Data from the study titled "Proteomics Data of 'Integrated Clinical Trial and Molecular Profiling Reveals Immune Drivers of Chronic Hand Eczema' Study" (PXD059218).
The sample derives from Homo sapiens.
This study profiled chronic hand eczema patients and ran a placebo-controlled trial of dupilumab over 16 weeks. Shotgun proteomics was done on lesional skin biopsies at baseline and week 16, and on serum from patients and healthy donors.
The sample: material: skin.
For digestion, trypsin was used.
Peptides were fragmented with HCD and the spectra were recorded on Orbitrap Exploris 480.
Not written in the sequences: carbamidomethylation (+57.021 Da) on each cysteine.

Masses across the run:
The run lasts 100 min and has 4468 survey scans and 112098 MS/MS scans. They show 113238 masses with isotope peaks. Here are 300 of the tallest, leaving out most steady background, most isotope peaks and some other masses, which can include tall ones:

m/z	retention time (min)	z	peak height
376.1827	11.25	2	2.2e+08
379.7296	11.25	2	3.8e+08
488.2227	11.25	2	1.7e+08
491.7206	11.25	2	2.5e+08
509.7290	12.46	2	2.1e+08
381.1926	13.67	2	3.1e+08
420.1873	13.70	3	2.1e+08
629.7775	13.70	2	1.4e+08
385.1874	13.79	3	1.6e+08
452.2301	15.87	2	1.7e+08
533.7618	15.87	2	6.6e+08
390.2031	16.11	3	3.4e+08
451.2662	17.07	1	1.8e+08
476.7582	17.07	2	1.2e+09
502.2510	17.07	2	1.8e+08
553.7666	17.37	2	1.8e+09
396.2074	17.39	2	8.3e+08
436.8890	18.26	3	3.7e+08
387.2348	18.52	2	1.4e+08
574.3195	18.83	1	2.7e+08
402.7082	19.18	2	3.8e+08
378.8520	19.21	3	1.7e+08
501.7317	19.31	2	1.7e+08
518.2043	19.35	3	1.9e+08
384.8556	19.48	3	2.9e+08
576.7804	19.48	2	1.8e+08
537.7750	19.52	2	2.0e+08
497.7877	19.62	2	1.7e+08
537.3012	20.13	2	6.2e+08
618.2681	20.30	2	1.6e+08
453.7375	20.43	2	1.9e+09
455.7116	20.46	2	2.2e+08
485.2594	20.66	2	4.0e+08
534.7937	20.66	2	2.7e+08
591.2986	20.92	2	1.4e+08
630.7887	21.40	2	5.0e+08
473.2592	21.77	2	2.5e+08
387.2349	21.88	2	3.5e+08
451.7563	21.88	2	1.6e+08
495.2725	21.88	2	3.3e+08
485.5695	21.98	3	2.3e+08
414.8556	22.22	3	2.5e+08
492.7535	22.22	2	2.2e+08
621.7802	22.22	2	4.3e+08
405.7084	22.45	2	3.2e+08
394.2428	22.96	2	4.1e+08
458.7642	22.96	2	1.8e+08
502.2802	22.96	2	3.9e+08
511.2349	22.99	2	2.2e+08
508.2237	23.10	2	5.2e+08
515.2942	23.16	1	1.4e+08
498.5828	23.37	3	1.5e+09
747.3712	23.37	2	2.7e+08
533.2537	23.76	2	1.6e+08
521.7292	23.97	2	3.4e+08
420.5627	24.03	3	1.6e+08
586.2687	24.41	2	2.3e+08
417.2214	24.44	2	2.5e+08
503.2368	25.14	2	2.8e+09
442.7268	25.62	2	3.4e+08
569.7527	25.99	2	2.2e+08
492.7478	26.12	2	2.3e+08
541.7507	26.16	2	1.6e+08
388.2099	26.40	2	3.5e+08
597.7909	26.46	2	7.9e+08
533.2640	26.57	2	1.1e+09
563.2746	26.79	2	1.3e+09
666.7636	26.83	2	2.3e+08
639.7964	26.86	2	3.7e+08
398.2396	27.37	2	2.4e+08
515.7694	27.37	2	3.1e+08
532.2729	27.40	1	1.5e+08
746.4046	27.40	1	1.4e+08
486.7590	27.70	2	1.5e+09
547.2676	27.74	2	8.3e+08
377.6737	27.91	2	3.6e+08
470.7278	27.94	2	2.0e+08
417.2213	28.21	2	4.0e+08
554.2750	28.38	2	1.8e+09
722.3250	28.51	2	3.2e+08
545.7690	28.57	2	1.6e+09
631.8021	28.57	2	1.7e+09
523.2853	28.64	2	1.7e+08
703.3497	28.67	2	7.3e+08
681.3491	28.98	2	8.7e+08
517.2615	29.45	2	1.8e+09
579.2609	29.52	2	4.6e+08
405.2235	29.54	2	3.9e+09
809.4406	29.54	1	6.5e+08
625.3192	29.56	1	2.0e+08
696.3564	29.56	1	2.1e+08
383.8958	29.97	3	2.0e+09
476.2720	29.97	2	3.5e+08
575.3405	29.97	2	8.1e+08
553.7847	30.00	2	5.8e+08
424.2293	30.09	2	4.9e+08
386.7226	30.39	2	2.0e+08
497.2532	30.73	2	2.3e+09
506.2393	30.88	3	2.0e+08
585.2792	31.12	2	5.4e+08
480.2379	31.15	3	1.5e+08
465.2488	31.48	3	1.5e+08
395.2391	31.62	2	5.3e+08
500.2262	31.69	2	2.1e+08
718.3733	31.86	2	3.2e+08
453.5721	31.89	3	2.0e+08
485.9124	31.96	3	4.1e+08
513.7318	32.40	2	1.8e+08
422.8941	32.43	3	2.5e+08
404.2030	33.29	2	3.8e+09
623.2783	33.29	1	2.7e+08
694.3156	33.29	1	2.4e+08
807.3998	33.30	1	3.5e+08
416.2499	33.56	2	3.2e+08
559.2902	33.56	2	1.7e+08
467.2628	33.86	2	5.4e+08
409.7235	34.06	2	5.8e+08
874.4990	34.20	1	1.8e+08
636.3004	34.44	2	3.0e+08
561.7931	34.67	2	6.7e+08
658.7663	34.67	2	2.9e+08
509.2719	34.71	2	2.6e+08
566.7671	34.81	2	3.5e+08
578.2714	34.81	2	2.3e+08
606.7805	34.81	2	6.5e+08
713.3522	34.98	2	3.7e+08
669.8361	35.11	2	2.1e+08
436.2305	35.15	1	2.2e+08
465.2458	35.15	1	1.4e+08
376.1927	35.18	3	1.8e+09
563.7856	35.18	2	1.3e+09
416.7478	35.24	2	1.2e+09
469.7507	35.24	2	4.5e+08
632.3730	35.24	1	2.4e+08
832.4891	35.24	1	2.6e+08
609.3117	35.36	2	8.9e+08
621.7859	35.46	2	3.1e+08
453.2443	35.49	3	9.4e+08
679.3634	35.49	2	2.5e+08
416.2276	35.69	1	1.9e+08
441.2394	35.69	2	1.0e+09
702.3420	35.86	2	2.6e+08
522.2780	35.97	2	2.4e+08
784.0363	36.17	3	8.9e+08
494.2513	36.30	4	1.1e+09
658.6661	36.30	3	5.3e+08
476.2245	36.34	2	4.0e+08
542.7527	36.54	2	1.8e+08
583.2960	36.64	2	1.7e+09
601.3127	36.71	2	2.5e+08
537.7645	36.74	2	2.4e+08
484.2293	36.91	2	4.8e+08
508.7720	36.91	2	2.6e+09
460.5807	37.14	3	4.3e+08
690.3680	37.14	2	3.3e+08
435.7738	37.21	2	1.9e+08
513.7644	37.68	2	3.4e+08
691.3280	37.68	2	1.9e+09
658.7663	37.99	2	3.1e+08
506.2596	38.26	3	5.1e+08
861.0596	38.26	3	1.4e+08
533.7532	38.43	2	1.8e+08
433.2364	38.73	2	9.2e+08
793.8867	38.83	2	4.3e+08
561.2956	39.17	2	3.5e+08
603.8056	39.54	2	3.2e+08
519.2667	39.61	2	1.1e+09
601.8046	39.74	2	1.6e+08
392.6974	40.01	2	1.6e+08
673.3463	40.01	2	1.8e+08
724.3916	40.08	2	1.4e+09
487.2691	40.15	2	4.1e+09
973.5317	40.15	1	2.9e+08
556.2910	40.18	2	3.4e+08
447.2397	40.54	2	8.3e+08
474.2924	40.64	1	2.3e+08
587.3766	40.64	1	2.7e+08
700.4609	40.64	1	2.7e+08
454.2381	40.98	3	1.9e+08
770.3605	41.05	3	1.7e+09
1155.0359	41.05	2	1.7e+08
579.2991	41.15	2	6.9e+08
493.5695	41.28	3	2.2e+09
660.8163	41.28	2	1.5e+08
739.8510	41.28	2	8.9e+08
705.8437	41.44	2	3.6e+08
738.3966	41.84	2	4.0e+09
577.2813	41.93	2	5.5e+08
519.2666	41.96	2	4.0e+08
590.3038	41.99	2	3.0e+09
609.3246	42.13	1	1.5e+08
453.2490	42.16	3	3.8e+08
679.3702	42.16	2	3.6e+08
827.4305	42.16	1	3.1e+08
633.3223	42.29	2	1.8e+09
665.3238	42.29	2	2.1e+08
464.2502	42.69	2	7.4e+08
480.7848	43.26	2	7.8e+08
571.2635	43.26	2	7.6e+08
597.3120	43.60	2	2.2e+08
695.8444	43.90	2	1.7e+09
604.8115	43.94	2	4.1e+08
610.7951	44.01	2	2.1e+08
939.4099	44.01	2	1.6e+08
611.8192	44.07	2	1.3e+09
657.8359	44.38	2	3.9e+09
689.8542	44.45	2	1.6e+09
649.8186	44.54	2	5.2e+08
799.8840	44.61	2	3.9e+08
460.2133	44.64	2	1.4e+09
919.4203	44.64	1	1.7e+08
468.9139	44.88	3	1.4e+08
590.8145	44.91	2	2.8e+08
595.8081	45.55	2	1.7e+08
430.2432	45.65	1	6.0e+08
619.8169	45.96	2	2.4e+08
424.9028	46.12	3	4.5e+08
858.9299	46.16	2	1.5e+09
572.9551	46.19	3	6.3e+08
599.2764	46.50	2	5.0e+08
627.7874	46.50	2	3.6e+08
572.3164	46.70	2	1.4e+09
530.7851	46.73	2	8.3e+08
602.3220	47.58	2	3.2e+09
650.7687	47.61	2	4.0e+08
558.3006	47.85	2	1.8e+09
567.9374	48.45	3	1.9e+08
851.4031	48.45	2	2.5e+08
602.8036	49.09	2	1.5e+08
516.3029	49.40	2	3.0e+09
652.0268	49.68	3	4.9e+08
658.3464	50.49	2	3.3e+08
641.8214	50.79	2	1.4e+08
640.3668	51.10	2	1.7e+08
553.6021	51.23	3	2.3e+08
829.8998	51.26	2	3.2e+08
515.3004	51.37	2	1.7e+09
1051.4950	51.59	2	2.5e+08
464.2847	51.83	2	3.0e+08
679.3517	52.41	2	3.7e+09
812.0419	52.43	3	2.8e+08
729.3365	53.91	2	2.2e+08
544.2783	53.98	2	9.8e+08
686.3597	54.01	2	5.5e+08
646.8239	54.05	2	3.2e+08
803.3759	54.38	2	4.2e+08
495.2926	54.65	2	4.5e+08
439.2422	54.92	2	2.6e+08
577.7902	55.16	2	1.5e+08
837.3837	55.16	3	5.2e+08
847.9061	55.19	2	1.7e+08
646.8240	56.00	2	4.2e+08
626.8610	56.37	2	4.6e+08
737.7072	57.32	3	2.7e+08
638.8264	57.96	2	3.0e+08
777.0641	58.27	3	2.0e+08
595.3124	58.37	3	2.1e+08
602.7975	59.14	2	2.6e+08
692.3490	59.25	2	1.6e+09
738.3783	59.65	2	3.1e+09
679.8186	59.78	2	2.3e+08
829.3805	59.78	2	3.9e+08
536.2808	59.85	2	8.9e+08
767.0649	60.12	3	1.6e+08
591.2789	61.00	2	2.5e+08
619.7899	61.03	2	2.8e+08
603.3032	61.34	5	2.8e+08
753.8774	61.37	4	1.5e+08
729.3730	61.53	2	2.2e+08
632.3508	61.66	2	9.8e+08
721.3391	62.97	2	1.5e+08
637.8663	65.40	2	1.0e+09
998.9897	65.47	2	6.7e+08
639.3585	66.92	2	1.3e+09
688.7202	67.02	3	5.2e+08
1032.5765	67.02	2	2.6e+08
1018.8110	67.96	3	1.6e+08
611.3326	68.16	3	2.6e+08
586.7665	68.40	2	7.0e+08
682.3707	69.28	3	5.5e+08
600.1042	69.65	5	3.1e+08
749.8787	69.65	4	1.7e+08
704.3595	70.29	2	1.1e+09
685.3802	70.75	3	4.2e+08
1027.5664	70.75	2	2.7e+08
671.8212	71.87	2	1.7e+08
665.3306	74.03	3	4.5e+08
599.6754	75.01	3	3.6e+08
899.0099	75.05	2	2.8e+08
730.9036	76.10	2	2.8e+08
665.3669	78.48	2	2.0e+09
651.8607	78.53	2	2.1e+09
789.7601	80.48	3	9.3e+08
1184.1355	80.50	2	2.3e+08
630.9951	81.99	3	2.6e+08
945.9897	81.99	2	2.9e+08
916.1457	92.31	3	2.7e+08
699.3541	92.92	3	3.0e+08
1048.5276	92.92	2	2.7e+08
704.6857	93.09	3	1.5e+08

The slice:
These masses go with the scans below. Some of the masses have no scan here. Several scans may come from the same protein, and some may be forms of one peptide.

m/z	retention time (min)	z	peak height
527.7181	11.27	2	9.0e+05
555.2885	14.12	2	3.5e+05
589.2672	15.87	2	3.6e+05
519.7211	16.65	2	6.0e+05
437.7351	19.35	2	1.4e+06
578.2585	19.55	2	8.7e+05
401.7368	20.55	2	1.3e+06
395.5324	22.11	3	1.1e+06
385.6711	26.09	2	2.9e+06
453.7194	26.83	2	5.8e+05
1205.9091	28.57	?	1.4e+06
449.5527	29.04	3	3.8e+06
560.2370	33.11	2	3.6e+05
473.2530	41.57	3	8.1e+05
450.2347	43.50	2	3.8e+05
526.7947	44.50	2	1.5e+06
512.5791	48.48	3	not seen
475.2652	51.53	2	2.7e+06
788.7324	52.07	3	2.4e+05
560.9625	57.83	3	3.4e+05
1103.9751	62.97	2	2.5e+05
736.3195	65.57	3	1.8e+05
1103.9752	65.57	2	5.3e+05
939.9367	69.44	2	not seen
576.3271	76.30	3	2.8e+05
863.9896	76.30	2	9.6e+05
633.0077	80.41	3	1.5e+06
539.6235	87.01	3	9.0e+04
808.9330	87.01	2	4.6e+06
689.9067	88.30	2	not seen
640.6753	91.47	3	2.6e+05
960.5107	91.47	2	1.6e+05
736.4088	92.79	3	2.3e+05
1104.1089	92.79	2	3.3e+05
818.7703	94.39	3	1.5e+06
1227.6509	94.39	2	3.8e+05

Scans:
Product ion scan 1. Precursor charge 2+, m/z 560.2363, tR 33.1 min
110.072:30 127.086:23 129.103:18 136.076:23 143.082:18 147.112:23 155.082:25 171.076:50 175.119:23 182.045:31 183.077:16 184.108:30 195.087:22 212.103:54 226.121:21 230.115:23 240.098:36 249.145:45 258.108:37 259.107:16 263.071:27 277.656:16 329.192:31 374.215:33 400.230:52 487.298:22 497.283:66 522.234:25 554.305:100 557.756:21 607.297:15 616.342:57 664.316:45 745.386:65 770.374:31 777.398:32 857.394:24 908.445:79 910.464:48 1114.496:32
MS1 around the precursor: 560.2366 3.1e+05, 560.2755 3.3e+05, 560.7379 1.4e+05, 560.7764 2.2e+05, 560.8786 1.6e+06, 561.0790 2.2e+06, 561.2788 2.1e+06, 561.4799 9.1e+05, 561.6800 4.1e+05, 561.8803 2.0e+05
Best hit: DM(+15.99)SPYEAYK
P(correct): 90%
Runners-up: nothing close
Peaks accounted for: {"y1": 147.112, "y6": 770.374, "y7": 857.394, "b2": 263.071, "y1-18": 129.103, "imm Y": 136.076}

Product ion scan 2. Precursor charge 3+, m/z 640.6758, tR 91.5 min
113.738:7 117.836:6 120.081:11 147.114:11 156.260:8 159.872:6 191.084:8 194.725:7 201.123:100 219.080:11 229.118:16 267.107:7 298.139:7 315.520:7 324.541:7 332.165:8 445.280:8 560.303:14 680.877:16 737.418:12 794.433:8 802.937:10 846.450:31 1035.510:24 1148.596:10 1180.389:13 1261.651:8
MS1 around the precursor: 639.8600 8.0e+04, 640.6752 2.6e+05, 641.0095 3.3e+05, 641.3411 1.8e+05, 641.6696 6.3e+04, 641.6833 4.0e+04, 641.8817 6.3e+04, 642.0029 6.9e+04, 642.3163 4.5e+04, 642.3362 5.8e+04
Best hit: DLSMIVLLPNEIDGLQK with a sodium ion in place of a proton (+21.982 Da) (unlocalised)
P(correct): 90%
Runners-up: nothing close
Peaks accounted for: {"y1": 147.114, "y4": 445.280, "y5": 560.303, "y9": 1035.510, "y10": 1148.596, "y12^2": 680.877, "y13^2": 737.418, "y14^2": 802.937, "y15^2": 846.450, "b2": 229.118, "y14-17^2": 794.433, "b3-18": 298.139, "a2": 201.123, "int. SM-28": 191.084, "int. SM": 219.080, "int. LSM": 332.165}

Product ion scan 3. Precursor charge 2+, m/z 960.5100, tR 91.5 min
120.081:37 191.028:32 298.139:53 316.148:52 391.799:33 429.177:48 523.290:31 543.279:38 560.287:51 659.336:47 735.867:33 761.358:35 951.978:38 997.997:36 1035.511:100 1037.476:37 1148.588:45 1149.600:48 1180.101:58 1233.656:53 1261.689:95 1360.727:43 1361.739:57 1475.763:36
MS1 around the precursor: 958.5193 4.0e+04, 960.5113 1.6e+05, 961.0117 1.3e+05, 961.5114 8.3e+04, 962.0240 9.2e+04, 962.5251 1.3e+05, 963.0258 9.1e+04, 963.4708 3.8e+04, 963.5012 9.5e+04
Best hit: DLSMIVLLPNEIDGLQK with a sodium ion in place of a proton (+21.982 Da); the site is not settled
P(correct): 40%
Runners-up: nothing close
Peaks accounted for: {"y9": 1035.511, "y10": 1148.588, "y11": 1261.689, "b3": 316.148, "b6": 659.336, "b12": 1360.727, "b13": 1475.763, "y5-17": 543.279, "b3-18": 298.139, "b4-18": 429.177, "p-17^2": 951.978, "y10 isotope": 1149.600, "b12 isotope": 1361.739}

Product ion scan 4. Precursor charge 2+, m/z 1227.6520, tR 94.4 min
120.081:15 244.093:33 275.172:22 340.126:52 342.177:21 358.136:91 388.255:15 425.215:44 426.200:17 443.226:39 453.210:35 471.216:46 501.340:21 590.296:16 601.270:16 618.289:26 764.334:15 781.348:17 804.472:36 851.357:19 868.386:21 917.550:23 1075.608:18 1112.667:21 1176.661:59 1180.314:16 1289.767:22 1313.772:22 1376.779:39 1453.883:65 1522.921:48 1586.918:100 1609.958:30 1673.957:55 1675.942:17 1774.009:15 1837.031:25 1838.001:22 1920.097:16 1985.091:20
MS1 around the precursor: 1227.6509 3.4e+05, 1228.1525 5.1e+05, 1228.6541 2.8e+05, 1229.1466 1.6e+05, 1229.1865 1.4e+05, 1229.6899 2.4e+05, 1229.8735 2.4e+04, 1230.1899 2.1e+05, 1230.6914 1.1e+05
Best hit: ENNIFYSPISITSALGM(+15.99)VLLGAK
P(correct): 99%
Runners-up: nothing close
Peaks accounted for: {"y3": 275.172, "y4": 388.255, "y5": 501.340, "y8": 804.472, "y9": 917.550, "y11": 1075.608, "y12": 1176.661, "y13": 1289.767, "y14": 1376.779, "y16": 1586.918, "y17": 1673.957, "y18": 1837.031, "b2": 244.093, "b3": 358.136, "b4": 471.216, "b5": 618.289, "b6": 781.348, "b7": 868.386, "y12-64": 1112.667, "y16-64": 1522.921, "y17-64": 1609.958, "y19-64": 1920.097, "b3-18": 340.126, "b4-18": 453.210, "b5-17": 601.270, "b6-17": 764.334, "b7-17": 851.357, "a4": 443.226, "a5": 590.296, "int. NNI": 342.177, "imm F": 120.081}

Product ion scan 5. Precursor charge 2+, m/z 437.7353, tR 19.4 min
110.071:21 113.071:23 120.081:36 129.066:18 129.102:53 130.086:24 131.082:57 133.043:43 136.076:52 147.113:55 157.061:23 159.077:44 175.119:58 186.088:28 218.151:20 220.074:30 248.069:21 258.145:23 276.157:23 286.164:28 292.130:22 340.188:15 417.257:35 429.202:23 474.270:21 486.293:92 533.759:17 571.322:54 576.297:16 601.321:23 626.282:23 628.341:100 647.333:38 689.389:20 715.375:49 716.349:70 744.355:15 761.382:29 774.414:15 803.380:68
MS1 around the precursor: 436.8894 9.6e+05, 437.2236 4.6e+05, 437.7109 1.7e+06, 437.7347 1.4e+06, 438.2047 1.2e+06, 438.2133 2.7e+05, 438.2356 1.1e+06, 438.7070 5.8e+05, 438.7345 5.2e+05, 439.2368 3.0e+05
Best hit: LNSNLDAK
P(correct): 90%
Runners-up: nothing close
Peaks accounted for: {"y1": 147.113, "y2": 218.151, "y6": 647.333, "y7": 761.382, "b4": 429.202, "y1-18": 129.102, "y1-17": 130.086, "y7-17": 744.355}
Probable co-eluting peptide: CSGPGLER, charge 2, m/z 438.21; its peaks: y1 175.119, b2 248.069, y4 474.270, y5 571.322, y6 628.341, y7 715.375

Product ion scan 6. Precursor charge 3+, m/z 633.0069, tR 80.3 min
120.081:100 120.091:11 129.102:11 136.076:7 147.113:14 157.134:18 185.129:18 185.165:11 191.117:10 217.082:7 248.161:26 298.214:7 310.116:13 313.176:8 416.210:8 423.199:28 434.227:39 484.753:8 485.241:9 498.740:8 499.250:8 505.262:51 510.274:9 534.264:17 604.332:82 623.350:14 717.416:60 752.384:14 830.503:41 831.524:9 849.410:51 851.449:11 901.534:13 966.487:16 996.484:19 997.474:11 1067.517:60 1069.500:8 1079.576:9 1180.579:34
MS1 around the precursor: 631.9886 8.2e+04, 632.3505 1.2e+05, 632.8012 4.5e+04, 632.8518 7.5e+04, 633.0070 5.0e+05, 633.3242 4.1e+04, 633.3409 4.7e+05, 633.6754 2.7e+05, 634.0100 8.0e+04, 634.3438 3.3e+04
Best hit: DGHLPISEFALLVAGETK
P(correct): 99%
Runners-up: nothing close
Peaks accounted for: {"y1": 147.113, "y2": 248.161, "y4": 434.227, "y5": 505.262, "y6": 604.332, "y7": 717.416, "y8": 830.503, "y9": 901.534, "b3": 310.116, "b4": 423.199, "b8": 849.410, "b9": 996.484, "b9^2": 498.740, "b10": 1067.517, "b10^2": 534.264, "y1-18": 129.102, "y4-18": 416.210, "int. AL-28": 157.134, "int. AL": 185.129, "int. SE": 217.082, "int. ALL": 298.214, "imm F": 120.081}

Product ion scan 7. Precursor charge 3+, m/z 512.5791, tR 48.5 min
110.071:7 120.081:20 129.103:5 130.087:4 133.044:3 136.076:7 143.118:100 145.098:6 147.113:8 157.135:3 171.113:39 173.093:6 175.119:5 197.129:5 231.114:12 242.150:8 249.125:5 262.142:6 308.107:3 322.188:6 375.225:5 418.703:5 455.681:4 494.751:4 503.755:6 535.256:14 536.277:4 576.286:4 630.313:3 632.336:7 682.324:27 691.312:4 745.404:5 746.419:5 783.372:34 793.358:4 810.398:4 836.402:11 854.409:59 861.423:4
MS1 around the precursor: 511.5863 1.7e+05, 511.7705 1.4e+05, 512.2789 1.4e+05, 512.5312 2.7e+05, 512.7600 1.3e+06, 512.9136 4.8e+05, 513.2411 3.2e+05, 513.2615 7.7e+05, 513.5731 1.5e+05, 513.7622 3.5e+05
Best hit: EFAEHICLLM(+15.99)EK
P(correct): 90%
Runners-up: nothing close
Peaks accounted for: {"y1": 147.113, "y4": 536.277, "y10^2": 630.313, "y1-18": 129.103, "y1-17": 130.087, "y5-17": 632.336, "a2": 249.125, "imm H": 110.071, "imm F": 120.081, "imm C(cam)": 133.044}

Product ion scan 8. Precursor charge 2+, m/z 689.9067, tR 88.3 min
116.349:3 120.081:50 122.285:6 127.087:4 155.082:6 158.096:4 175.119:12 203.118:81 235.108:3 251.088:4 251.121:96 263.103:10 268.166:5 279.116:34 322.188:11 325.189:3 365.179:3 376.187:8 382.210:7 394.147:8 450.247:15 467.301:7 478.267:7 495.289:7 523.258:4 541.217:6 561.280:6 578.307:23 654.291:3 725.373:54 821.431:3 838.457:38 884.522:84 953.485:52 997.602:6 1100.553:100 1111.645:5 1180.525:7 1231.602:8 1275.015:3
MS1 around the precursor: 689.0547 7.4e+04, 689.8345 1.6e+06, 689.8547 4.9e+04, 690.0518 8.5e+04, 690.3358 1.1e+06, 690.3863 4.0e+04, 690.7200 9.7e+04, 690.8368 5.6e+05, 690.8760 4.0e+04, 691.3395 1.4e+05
Best hit: GPLNIPLLADVTR
P(correct): 80%
Runners-up: nothing close
Peaks accounted for: {"y1": 175.119, "y8": 884.522, "y9": 997.602, "y10": 1111.645, "b2": 155.082, "b3": 268.166, "b4": 382.210, "b5": 495.289, "b4-17": 365.179, "b5-17": 478.267, "a2": 127.087, "a5": 467.301}

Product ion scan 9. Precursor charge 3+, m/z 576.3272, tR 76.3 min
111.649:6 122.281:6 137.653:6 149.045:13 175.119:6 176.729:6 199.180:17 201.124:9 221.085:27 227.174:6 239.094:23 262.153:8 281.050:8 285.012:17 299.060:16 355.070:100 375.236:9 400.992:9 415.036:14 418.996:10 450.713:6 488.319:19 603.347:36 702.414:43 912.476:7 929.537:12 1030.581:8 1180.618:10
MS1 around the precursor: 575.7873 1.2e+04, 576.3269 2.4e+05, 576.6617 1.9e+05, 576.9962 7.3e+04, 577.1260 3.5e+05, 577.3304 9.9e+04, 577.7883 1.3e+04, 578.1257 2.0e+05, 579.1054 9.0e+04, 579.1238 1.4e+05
Best hit: LLEAQAATGGIVDLLSR
P(correct): 99%
Runners-up: nothing close
Peaks accounted for: {"y1": 175.119, "y2": 262.153, "y3": 375.236, "y4": 488.319, "y5": 603.347, "y6": 702.414, "y9": 929.537, "y10": 1030.581, "b2": 227.174, "b10": 912.476, "a2": 199.180}

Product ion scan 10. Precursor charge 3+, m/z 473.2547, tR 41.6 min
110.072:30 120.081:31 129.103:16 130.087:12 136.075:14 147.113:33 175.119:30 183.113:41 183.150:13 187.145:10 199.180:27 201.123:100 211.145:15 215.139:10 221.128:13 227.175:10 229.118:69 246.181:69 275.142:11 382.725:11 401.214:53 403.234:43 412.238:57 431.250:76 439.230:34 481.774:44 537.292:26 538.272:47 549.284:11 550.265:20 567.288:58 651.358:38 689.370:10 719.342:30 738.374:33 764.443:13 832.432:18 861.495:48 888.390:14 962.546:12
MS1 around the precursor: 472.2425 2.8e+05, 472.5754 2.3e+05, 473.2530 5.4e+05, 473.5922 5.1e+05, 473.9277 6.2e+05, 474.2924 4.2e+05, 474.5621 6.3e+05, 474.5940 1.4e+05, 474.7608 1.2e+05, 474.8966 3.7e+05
Best hit: none found

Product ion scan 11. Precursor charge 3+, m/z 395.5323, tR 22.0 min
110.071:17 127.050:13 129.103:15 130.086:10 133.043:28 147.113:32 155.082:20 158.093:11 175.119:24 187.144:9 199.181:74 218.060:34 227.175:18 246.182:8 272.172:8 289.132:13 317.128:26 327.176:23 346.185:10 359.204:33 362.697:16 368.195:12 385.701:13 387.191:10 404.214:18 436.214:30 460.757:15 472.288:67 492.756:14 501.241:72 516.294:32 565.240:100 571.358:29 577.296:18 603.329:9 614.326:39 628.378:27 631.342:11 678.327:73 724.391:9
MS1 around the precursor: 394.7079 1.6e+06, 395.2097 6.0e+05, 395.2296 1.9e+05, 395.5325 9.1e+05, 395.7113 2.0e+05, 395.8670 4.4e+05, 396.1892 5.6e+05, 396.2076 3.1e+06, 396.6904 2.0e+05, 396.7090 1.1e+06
Best hit: EALM(+15.99)AHGLGNR
P(correct): 99%
Runners-up: nothing close
Peaks accounted for: {"y1": 175.119, "y3": 346.185, "y5": 516.294, "y6^2": 327.176, "y7": 724.391, "y7^2": 362.697, "y8^2": 436.214, "y9^2": 492.756, "y1-17": 158.093, "y8-64^2": 404.214, "y9-64^2": 460.757, "imm H": 110.071}

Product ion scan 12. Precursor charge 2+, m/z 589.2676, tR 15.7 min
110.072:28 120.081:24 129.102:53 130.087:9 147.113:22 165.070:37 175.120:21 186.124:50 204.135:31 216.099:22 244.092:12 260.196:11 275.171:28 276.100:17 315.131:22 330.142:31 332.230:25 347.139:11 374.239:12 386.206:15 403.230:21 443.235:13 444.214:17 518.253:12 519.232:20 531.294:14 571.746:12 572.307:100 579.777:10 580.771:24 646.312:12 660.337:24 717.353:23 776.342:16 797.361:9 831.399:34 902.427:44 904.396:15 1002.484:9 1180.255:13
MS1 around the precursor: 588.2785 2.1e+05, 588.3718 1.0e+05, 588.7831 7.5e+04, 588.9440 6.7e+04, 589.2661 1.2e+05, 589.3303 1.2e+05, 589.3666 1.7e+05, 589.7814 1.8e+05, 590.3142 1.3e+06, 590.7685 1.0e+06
Best hit: M(+15.99)QANADQVER
P(correct): 99%
Runners-up: nothing close
Peaks accounted for: {"y1": 175.120, "y3": 403.230, "y4": 531.294, "y5": 646.312, "y6": 717.353, "y7": 831.399, "y8": 902.427, "b2": 276.100, "b3": 347.139, "y3-17": 386.206, "int. ADQ": 315.131}

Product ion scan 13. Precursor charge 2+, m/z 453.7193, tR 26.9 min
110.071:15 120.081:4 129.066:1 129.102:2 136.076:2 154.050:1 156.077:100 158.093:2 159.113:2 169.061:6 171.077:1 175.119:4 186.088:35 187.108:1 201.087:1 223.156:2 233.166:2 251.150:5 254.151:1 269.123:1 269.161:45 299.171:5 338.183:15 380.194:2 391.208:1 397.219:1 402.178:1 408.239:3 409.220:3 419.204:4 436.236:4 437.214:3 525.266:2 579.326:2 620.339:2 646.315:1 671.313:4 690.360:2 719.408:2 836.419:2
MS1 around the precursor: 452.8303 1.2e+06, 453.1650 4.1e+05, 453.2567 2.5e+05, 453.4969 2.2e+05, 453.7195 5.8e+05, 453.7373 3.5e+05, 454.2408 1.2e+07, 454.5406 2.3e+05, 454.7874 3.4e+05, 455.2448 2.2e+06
Best hit: T(-18.01)DEGIAYR
P(correct): 15%
Runners-up: TD(-18.01)EGIAYR [15%]; TDE(-18.01)GIAYR [10%]
Same sequence; the site is what is uncertain.
Peaks accounted for under the best match: {"y1": 175.119, "y2": 338.183, "y3": 409.220, "y5": 579.326, "y1-17": 158.093, "y3-18": 391.208, "y6-18": 690.360, "a2": 171.077, "imm Y": 136.076}

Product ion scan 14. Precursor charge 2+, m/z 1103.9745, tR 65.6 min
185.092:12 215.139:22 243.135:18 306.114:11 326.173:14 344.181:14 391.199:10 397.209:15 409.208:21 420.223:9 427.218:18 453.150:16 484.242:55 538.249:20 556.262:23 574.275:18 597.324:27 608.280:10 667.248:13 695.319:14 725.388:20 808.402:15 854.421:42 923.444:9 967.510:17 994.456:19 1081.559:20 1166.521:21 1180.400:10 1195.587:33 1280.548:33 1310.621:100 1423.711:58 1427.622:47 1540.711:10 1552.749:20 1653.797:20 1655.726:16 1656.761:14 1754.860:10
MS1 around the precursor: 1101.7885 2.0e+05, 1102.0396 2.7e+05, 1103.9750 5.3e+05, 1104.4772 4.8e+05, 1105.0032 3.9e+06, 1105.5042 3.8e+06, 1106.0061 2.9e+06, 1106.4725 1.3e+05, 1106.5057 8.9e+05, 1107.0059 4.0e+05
Best hit: TM(+15.99)GM(+15.99)VDIFNGDADLSGMTGSR
P(correct): 99%
Runners-up: nothing close
Peaks accounted for: {"y4": 420.223, "y6": 608.280, "y7": 695.319, "y8": 808.402, "y10": 994.456, "y12": 1166.521, "y13": 1280.548, "y14": 1427.622, "y15": 1540.711, "y16": 1655.726, "b3": 306.114, "b4": 453.150, "b6": 667.248, "b2-64": 185.092}

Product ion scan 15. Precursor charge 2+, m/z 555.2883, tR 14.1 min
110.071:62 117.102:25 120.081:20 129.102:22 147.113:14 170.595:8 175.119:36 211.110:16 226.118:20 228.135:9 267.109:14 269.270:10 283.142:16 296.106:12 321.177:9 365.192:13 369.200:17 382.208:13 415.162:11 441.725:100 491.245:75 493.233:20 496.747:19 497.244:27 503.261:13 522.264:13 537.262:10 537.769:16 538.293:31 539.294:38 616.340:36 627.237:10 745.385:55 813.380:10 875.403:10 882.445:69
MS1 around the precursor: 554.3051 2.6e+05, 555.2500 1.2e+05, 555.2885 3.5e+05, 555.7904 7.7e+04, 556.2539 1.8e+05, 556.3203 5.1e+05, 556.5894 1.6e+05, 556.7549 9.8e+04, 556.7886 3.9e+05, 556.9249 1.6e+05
Best hit: VQHELEAQR
P(correct): 99%
Runners-up: nothing close
Peaks accounted for: {"y1": 175.119, "y4": 503.261, "y5": 616.340, "y6": 745.385, "y7": 882.445, "y7^2": 441.725, "b2": 228.135, "b3": 365.192, "y8-18^2": 496.747, "y8-17^2": 497.244, "b2-17": 211.110, "int. HE": 267.109, "imm H": 110.071}

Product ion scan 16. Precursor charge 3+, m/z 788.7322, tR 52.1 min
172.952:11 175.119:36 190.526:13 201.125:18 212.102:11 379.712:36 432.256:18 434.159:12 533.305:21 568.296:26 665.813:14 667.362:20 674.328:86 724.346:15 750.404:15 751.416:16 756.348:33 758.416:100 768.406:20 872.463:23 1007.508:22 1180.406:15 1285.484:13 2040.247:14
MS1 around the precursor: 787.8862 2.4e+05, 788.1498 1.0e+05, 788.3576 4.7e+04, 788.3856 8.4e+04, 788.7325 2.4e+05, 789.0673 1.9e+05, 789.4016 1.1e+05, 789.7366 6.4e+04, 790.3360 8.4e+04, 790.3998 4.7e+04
Best hit: VPEIEVTVEGPNNNNPQTSAVR
P(correct): 90%
Runners-up: nothing close
Peaks accounted for: {"y1": 175.119, "y4": 432.256, "y5": 533.305, "y7": 758.416, "y7^2": 379.712, "y8": 872.463, "b5": 568.296, "b6": 667.362, "b7": 768.406, "b7-18": 750.404, "int. VT": 201.125, "int. PN": 212.102}

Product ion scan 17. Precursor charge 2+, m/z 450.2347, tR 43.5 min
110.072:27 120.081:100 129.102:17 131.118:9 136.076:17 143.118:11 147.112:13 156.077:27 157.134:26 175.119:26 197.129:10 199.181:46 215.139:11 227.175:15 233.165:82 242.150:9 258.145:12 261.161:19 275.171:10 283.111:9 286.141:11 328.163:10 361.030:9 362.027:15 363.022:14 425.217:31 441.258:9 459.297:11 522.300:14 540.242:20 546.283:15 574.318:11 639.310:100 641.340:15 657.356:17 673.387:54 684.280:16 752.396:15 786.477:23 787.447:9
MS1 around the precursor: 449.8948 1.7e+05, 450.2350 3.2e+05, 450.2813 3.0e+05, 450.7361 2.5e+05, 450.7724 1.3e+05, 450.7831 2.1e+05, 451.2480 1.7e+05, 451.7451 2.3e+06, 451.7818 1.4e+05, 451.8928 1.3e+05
Best hit: FIVDYSR
P(correct): 95%
Runners-up: nothing close
Peaks accounted for: {"y1": 175.119, "y3": 425.217, "y4": 540.242, "y5": 639.310, "y6": 752.396, "b2": 261.161, "a2": 233.165, "imm F": 120.081, "imm Y": 136.076}
Probable co-eluting peptide: ILVDALQK, charge 2, m/z 450.28; its peaks: y1 147.112, b2 227.175, y2 275.171, y4 459.297, y5 574.318, y6 673.387, y7 786.477

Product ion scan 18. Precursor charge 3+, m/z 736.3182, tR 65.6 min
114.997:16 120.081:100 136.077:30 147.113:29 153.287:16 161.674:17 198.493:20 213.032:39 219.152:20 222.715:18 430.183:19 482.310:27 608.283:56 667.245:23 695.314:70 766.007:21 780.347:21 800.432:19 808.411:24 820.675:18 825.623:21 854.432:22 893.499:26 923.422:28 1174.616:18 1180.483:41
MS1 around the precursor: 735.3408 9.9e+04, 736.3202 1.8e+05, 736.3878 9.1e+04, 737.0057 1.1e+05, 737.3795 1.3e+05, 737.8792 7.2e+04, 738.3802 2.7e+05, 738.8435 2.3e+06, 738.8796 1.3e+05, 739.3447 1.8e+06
Same neutral mass as scan 14, at another charge and at about the same time. Shared peaks include scan 14's b6, y6, y7 and y8.
Best hit: TM(+15.99)GM(+15.99)VDIFNGDADLSGMTGSR
P(correct): 90%
Runners-up: nothing close
Peaks accounted for: {"y6": 608.283, "y7": 695.314, "y8": 808.411, "y9": 923.422, "b6": 667.245, "imm F": 120.081}

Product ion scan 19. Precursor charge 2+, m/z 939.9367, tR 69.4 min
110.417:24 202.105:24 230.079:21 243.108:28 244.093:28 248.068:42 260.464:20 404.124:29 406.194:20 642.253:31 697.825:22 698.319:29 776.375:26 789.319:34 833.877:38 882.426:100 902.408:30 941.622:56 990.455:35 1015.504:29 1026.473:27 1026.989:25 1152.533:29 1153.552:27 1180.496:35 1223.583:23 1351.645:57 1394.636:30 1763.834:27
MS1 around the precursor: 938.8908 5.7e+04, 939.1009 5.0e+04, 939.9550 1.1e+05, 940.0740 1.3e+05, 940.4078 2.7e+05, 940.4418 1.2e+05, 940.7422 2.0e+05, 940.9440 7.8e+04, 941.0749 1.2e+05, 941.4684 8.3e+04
Best hit: DPDSIGAAHLIFCCFR
P(correct): 99%
Runners-up: nothing close
Peaks accounted for: {"y4": 642.253, "y5": 789.319, "y6": 902.408, "y7": 1015.504, "y8": 1152.533, "y9": 1223.583, "y11": 1351.645, "y13^2": 776.375, "y15": 1763.834, "y15^2": 882.426}

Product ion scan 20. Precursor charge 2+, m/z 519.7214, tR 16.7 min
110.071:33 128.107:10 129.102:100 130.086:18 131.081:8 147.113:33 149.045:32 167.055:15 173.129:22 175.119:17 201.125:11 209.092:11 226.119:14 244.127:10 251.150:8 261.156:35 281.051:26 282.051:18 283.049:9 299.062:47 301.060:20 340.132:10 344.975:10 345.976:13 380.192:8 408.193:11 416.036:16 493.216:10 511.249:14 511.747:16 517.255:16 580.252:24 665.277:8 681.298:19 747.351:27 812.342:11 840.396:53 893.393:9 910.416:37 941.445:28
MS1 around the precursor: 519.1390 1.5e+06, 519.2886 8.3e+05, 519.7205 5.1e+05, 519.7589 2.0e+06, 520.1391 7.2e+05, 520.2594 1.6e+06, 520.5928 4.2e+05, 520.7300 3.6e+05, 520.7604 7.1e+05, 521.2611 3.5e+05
Best hit: EPMTSASCR
P(correct): 90%
Runners-up: nothing close
Peaks accounted for: {"y1": 175.119, "y4": 493.216, "y5": 580.252, "y6": 681.298, "y7": 812.342, "b2-18": 209.092, "b3-18": 340.132}

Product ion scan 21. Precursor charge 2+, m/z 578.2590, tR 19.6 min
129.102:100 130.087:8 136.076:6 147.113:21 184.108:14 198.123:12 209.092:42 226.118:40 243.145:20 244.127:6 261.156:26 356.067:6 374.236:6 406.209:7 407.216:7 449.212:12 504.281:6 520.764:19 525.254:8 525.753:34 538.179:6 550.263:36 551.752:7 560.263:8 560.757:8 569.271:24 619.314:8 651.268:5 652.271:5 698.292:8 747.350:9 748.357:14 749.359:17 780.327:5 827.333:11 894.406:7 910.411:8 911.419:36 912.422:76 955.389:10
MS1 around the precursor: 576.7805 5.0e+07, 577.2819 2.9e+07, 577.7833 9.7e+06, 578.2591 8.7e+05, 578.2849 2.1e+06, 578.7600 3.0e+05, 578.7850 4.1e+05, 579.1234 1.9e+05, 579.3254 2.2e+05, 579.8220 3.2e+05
Best hit: VTQECAEYR
P(correct): 90%
Runners-up: nothing close
Peaks accounted for: {"y5": 698.292, "y6": 827.333, "y7": 955.389, "y3-18": 449.212, "imm Y": 136.076}

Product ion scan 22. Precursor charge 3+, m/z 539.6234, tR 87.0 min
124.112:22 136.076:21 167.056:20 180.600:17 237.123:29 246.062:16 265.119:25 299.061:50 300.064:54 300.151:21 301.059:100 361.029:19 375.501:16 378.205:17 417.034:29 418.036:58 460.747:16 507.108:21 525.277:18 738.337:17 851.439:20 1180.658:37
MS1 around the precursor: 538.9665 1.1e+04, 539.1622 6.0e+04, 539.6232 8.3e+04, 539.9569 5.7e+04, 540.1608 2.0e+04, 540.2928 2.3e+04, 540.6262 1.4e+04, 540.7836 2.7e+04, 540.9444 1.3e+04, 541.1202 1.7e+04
Best hit: TYLFLQEYLDAIK
P(correct): 90%
Runners-up: nothing close
Peaks accounted for: {"y7": 851.439, "b2": 265.119, "b3": 378.205, "b4": 525.277, "a2": 237.123, "imm Y": 136.076}

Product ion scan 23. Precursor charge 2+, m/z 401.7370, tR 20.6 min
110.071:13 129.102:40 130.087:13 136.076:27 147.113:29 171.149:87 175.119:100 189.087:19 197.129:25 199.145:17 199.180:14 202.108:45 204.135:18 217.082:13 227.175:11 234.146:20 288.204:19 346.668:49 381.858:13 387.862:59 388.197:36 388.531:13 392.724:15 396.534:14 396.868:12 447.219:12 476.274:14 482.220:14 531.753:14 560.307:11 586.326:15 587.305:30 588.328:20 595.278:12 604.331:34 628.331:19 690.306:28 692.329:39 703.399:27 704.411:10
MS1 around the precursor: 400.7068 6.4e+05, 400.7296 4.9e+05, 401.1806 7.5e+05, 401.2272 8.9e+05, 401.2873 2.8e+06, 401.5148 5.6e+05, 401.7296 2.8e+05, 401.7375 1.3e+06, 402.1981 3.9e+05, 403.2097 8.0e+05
Best hit: VVQLESK
P(correct): 98%
Runners-up: nothing close
Peaks accounted for: {"y1": 147.113, "y2": 234.146, "y4": 476.274, "y5": 604.331, "y6": 703.399, "b2": 199.145, "y1-18": 129.102, "y1-17": 130.087, "y5-18": 586.326, "y5-17": 587.305, "a2": 171.149}

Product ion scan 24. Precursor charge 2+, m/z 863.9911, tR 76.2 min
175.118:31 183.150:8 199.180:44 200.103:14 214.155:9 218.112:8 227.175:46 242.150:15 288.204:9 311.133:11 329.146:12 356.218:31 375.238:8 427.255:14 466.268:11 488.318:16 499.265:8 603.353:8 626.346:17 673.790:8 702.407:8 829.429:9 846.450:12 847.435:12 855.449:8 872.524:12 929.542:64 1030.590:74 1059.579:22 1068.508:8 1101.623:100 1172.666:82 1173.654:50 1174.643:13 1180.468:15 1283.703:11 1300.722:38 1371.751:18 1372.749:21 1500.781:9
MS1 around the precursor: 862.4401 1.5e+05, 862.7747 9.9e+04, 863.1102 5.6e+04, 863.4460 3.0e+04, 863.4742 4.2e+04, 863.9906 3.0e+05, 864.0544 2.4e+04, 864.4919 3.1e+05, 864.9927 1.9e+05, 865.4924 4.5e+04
Same neutral mass as scan 9, in a different charge state and at about the same time. Recurring here: that scan's b2, y1, y3, y4, y5, y6, y9 and y10.
Best hit: LLEAQAATGGIVDLLSR
P(correct): 99%
Runners-up: nothing close
Peaks accounted for: {"y1": 175.118, "y3": 375.238, "y4": 488.318, "y5": 603.353, "y6": 702.407, "y8": 872.524, "y9": 929.542, "y10": 1030.590, "y11": 1101.623, "y12": 1172.666, "y13": 1300.722, "y14": 1371.751, "y15": 1500.781, "b2": 227.175, "b3": 356.218, "b4": 427.255, "b6": 626.346, "b9": 855.449, "y13-17": 1283.703, "a2": 199.180, "int. AQ": 200.103, "int. EAQ-18": 311.133, "int. EAQ": 329.146, "y14 isotope": 1372.749}

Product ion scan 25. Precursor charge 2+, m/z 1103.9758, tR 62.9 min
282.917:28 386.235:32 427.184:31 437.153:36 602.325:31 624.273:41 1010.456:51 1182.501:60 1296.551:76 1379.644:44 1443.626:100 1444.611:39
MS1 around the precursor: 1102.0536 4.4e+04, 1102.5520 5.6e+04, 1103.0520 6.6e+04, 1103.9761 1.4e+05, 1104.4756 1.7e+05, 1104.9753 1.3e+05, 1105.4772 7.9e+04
Best hit: TMGM(+15.99)VDIFNGDADLSGM(+15.99)TGSR
P(correct): 50%
Runners-up: TM(+15.99)GMVDIFNGDADLSGM(+15.99)TGSR [40%]
Same sequence; the site is what is uncertain.
Peaks accounted for under the best match: {"y6": 624.273, "y10": 1010.456, "y12": 1182.501, "y13": 1296.551, "y14": 1443.626, "b4": 437.153}

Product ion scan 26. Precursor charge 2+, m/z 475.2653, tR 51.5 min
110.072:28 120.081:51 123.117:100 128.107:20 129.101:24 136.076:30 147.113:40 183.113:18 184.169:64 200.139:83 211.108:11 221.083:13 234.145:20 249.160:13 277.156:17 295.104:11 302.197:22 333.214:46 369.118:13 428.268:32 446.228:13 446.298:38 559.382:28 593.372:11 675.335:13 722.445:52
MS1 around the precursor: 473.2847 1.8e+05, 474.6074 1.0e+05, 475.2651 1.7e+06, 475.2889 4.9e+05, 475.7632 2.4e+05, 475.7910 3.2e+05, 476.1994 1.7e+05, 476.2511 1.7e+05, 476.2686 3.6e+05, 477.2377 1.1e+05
Best hit: KARTCVSK
P(correct): 98%
Runners-up: nothing close
Peaks accounted for: {"y1": 147.113, "y2": 234.145, "y3": 333.214, "b2": 200.139, "y1-18": 129.101, "b2-17": 183.113}

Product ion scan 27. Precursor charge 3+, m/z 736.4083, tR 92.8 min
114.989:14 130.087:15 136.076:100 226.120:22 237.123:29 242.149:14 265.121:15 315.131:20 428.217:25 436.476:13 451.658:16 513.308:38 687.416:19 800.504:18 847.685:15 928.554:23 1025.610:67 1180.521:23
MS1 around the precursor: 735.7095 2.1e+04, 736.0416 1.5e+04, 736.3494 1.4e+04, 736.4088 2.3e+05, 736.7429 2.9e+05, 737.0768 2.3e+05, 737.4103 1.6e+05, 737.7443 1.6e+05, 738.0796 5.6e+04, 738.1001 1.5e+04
Best hit: AGADIIITYYTPQLLQWLK
P(correct): 90%
Runners-up: nothing close
Peaks accounted for: {"y5": 687.416, "y6": 800.504, "y7": 928.554, "y8": 1025.610, "y8^2": 513.308, "b4": 315.131, "b5": 428.217, "y1-17": 130.087, "int. PQ": 226.120, "int. QL": 242.149, "imm Y": 136.076}

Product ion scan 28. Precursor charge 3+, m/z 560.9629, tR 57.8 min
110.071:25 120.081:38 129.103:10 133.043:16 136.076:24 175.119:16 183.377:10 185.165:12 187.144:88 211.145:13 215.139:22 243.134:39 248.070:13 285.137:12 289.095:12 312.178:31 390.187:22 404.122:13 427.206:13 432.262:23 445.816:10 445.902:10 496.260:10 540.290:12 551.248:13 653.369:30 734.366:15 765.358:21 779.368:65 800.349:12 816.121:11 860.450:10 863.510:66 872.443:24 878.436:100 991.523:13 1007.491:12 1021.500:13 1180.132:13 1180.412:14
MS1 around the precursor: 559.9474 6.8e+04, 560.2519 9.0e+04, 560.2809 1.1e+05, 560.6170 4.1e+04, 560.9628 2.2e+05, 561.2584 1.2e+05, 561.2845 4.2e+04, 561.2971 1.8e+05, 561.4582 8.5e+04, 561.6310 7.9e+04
Best hit: TICQDSLPLLLDHR
P(correct): 99%
Runners-up: nothing close
Peaks accounted for: {"y1": 175.119, "y2": 312.178, "y3": 427.206, "y4": 540.290, "y5": 653.369, "y7": 863.510, "y7^2": 432.262, "b2": 215.139, "a2": 187.144, "int. CQD": 404.122, "imm H": 110.071, "imm C(cam)": 133.043}

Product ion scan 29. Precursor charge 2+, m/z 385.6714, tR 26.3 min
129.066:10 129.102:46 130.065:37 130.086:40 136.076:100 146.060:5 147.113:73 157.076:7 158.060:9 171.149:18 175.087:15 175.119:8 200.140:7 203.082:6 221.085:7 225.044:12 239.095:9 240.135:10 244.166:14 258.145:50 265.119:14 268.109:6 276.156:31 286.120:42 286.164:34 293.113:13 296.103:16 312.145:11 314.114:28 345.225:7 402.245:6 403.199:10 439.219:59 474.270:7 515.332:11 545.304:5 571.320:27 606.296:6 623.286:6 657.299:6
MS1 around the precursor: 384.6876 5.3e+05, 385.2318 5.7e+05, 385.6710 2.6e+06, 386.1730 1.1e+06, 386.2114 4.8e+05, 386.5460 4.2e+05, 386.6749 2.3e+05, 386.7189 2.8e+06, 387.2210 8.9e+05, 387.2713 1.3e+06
Best hit: no reliable match

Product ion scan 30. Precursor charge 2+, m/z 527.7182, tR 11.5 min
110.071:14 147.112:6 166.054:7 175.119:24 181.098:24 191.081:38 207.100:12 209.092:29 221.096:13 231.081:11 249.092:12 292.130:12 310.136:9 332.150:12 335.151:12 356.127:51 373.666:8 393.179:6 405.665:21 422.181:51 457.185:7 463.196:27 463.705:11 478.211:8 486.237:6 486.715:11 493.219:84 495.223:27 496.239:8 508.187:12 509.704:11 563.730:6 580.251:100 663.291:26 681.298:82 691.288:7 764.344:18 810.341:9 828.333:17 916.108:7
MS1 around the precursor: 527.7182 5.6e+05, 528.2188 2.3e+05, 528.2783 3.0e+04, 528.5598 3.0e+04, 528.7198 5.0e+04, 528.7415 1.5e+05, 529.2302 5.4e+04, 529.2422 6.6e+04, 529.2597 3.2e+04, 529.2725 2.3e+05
Against scan 20, this peptide measures about 15.99 Da heavier. The peaks in common include that scan's y1, y4, y5 and y6. Shifted by that mass: that scan's y7 to 828.333.
Best hit: EPM(+15.99)TSASCR
P(correct): 99%
Runners-up: nothing close
Peaks accounted for: {"y1": 175.119, "y2": 335.151, "y3": 422.181, "y4": 493.219, "y5": 580.251, "y6": 681.298, "y7": 828.333, "y8^2": 463.196, "y6-18": 663.291, "y6-18^2": 332.150, "y7-18^2": 405.665, "b2-18": 209.092, "b3-18": 356.127, "int. M(+15.99)T-28": 221.096, "int. M(+15.99)T-18": 231.081, "int. M(+15.99)T": 249.092}

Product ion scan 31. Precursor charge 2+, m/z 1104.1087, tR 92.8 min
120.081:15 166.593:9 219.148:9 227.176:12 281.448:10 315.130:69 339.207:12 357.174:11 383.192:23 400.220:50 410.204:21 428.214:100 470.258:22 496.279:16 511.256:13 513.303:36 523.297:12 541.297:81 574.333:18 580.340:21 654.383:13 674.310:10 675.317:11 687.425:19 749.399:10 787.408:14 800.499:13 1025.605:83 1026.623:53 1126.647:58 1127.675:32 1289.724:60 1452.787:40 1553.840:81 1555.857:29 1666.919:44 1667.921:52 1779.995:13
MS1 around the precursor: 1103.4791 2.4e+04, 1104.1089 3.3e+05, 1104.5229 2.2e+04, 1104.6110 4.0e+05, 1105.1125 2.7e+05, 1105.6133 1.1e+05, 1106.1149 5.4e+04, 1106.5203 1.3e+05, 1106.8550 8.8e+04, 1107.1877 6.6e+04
The same neutral mass as scan 27, at another charge and at about the same time. Recurring here: scan 27's b4, b5, y5, y6 and y8.
Best hit: AGADIIITYYTPQLLQWLK
P(correct): 99%
Runners-up: nothing close
Peaks accounted for: {"y4": 574.333, "y5": 687.425, "y6": 800.499, "y8": 1025.605, "y9": 1126.647, "y10": 1289.724, "y11": 1452.787, "y12": 1553.840, "y13": 1666.919, "y14": 1779.995, "b4": 315.130, "b5": 428.214, "b6": 541.297, "b7": 654.383, "b5-18": 410.204, "b6-18": 523.297, "a5": 400.220, "a6": 513.303, "int. II": 227.176, "int. GADI": 357.174, "y13 isotope": 1667.921}

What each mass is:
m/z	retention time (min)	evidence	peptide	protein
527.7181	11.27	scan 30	EPM(+15.99)TSASCR	SLURP1
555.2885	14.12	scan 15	VQHELEAQR	EVPL
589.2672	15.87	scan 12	M(+15.99)QANADQVER	EVPL
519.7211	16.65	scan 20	EPMTSASCR	SLURP1
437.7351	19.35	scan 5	LNSNLDAK	EVPL
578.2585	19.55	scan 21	VTQECAEYR	EVPL
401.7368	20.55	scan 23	VVQLESK	EVPL
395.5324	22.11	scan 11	EALM(+15.99)AHGLGNR	ALAD
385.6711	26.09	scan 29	not assigned	-
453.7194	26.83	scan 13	T(-18.01)DEGIAYR (only a guess)	PRDX2, if the peptide is right
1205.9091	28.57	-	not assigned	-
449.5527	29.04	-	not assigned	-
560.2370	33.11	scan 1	DM(+15.99)SPYEAYK	EVPL
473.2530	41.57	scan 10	not assigned	-
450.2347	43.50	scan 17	FIVDYSR	MAB21L4
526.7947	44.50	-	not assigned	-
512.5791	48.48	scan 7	EFAEHICLLM(+15.99)EK	CMAS
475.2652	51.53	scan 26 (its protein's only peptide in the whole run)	KARTCVSK	OBSL1 (rests on one peptide)
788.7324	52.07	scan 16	VPEIEVTVEGPNNNNPQTSAVR	GTF2I
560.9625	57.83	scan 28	TICQDSLPLLLDHR	ALOXE3
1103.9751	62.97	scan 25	TMGM(+15.99)VDIFNGDADLSGM(+15.99)TGSR (site uncertain)	SERPINB3
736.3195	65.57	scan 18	TM(+15.99)GM(+15.99)VDIFNGDADLSGMTGSR	SERPINB3
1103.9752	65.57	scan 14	TM(+15.99)GM(+15.99)VDIFNGDADLSGMTGSR	SERPINB3
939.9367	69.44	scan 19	DPDSIGAAHLIFCCFR	SLURP1
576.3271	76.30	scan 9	LLEAQAATGGIVDLLSR	EVPL
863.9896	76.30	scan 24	LLEAQAATGGIVDLLSR	EVPL
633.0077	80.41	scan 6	DGHLPISEFALLVAGETK	EVPL
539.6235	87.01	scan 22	TYLFLQEYLDAIK	SERPINB3
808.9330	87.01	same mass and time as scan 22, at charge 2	TYLFLQEYLDAIK	SERPINB3
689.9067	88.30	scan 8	GPLNIPLLADVTR (uncertain)	PRDX2, if the peptide is right
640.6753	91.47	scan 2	DLSMIVLLPNEIDGLQK + a sodium ion in place of a proton (+21.982 Da) (site open)	SERPINB3 (or a close relative)
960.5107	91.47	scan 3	DLSMIVLLPNEIDGLQK with a sodium ion in place of a proton (+21.982 Da); the site is not settled (only a guess)	SERPINB3 (or a close relative), if the peptide is right
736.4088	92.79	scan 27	AGADIIITYYTPQLLQWLK	ALAD
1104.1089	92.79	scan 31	AGADIIITYYTPQLLQWLK	ALAD
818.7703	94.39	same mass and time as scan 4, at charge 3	ENNIFYSPISITSALGM(+15.99)VLLGAK	SERPINB3 (or a close relative)
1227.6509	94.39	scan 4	ENNIFYSPISITSALGM(+15.99)VLLGAK	SERPINB3 (or a close relative)

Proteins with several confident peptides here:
- Scans 1, 5, 6, 9, 12, 15, 21, 23 and 24: 8 peptides of Envoplakin (EVPL, Q92817). These scans cover residues 46-55, 126-134, 352-359, 931-939, 1000-1006, 1696-1704, 1768-1785 and 1858-1874 of its 2033 residues.
- Scans 2, 4, 14, 18, 22 and 25: 4 peptides of Serpin B3 (SERPINB3, P29508). These scans cover residues 24-46, 112-124, 240-256 and 301-321 of its 390 residues. 2 of the peptides could also come from a close relative. Scan 3 may belong here too.
- Scans 11, 27 and 31: 2 peptides of Delta-aminolevulinic acid dehydratase (ALAD, P13716). These scans cover residues 180-190 and 310-328 of its 330 residues.
- Scans 19, 20 and 30: 2 peptides of Secreted Ly-6/uPAR-related protein 1 (SLURP1, P55000). These scans cover residues 30-38 and 81-96 of its 103 residues.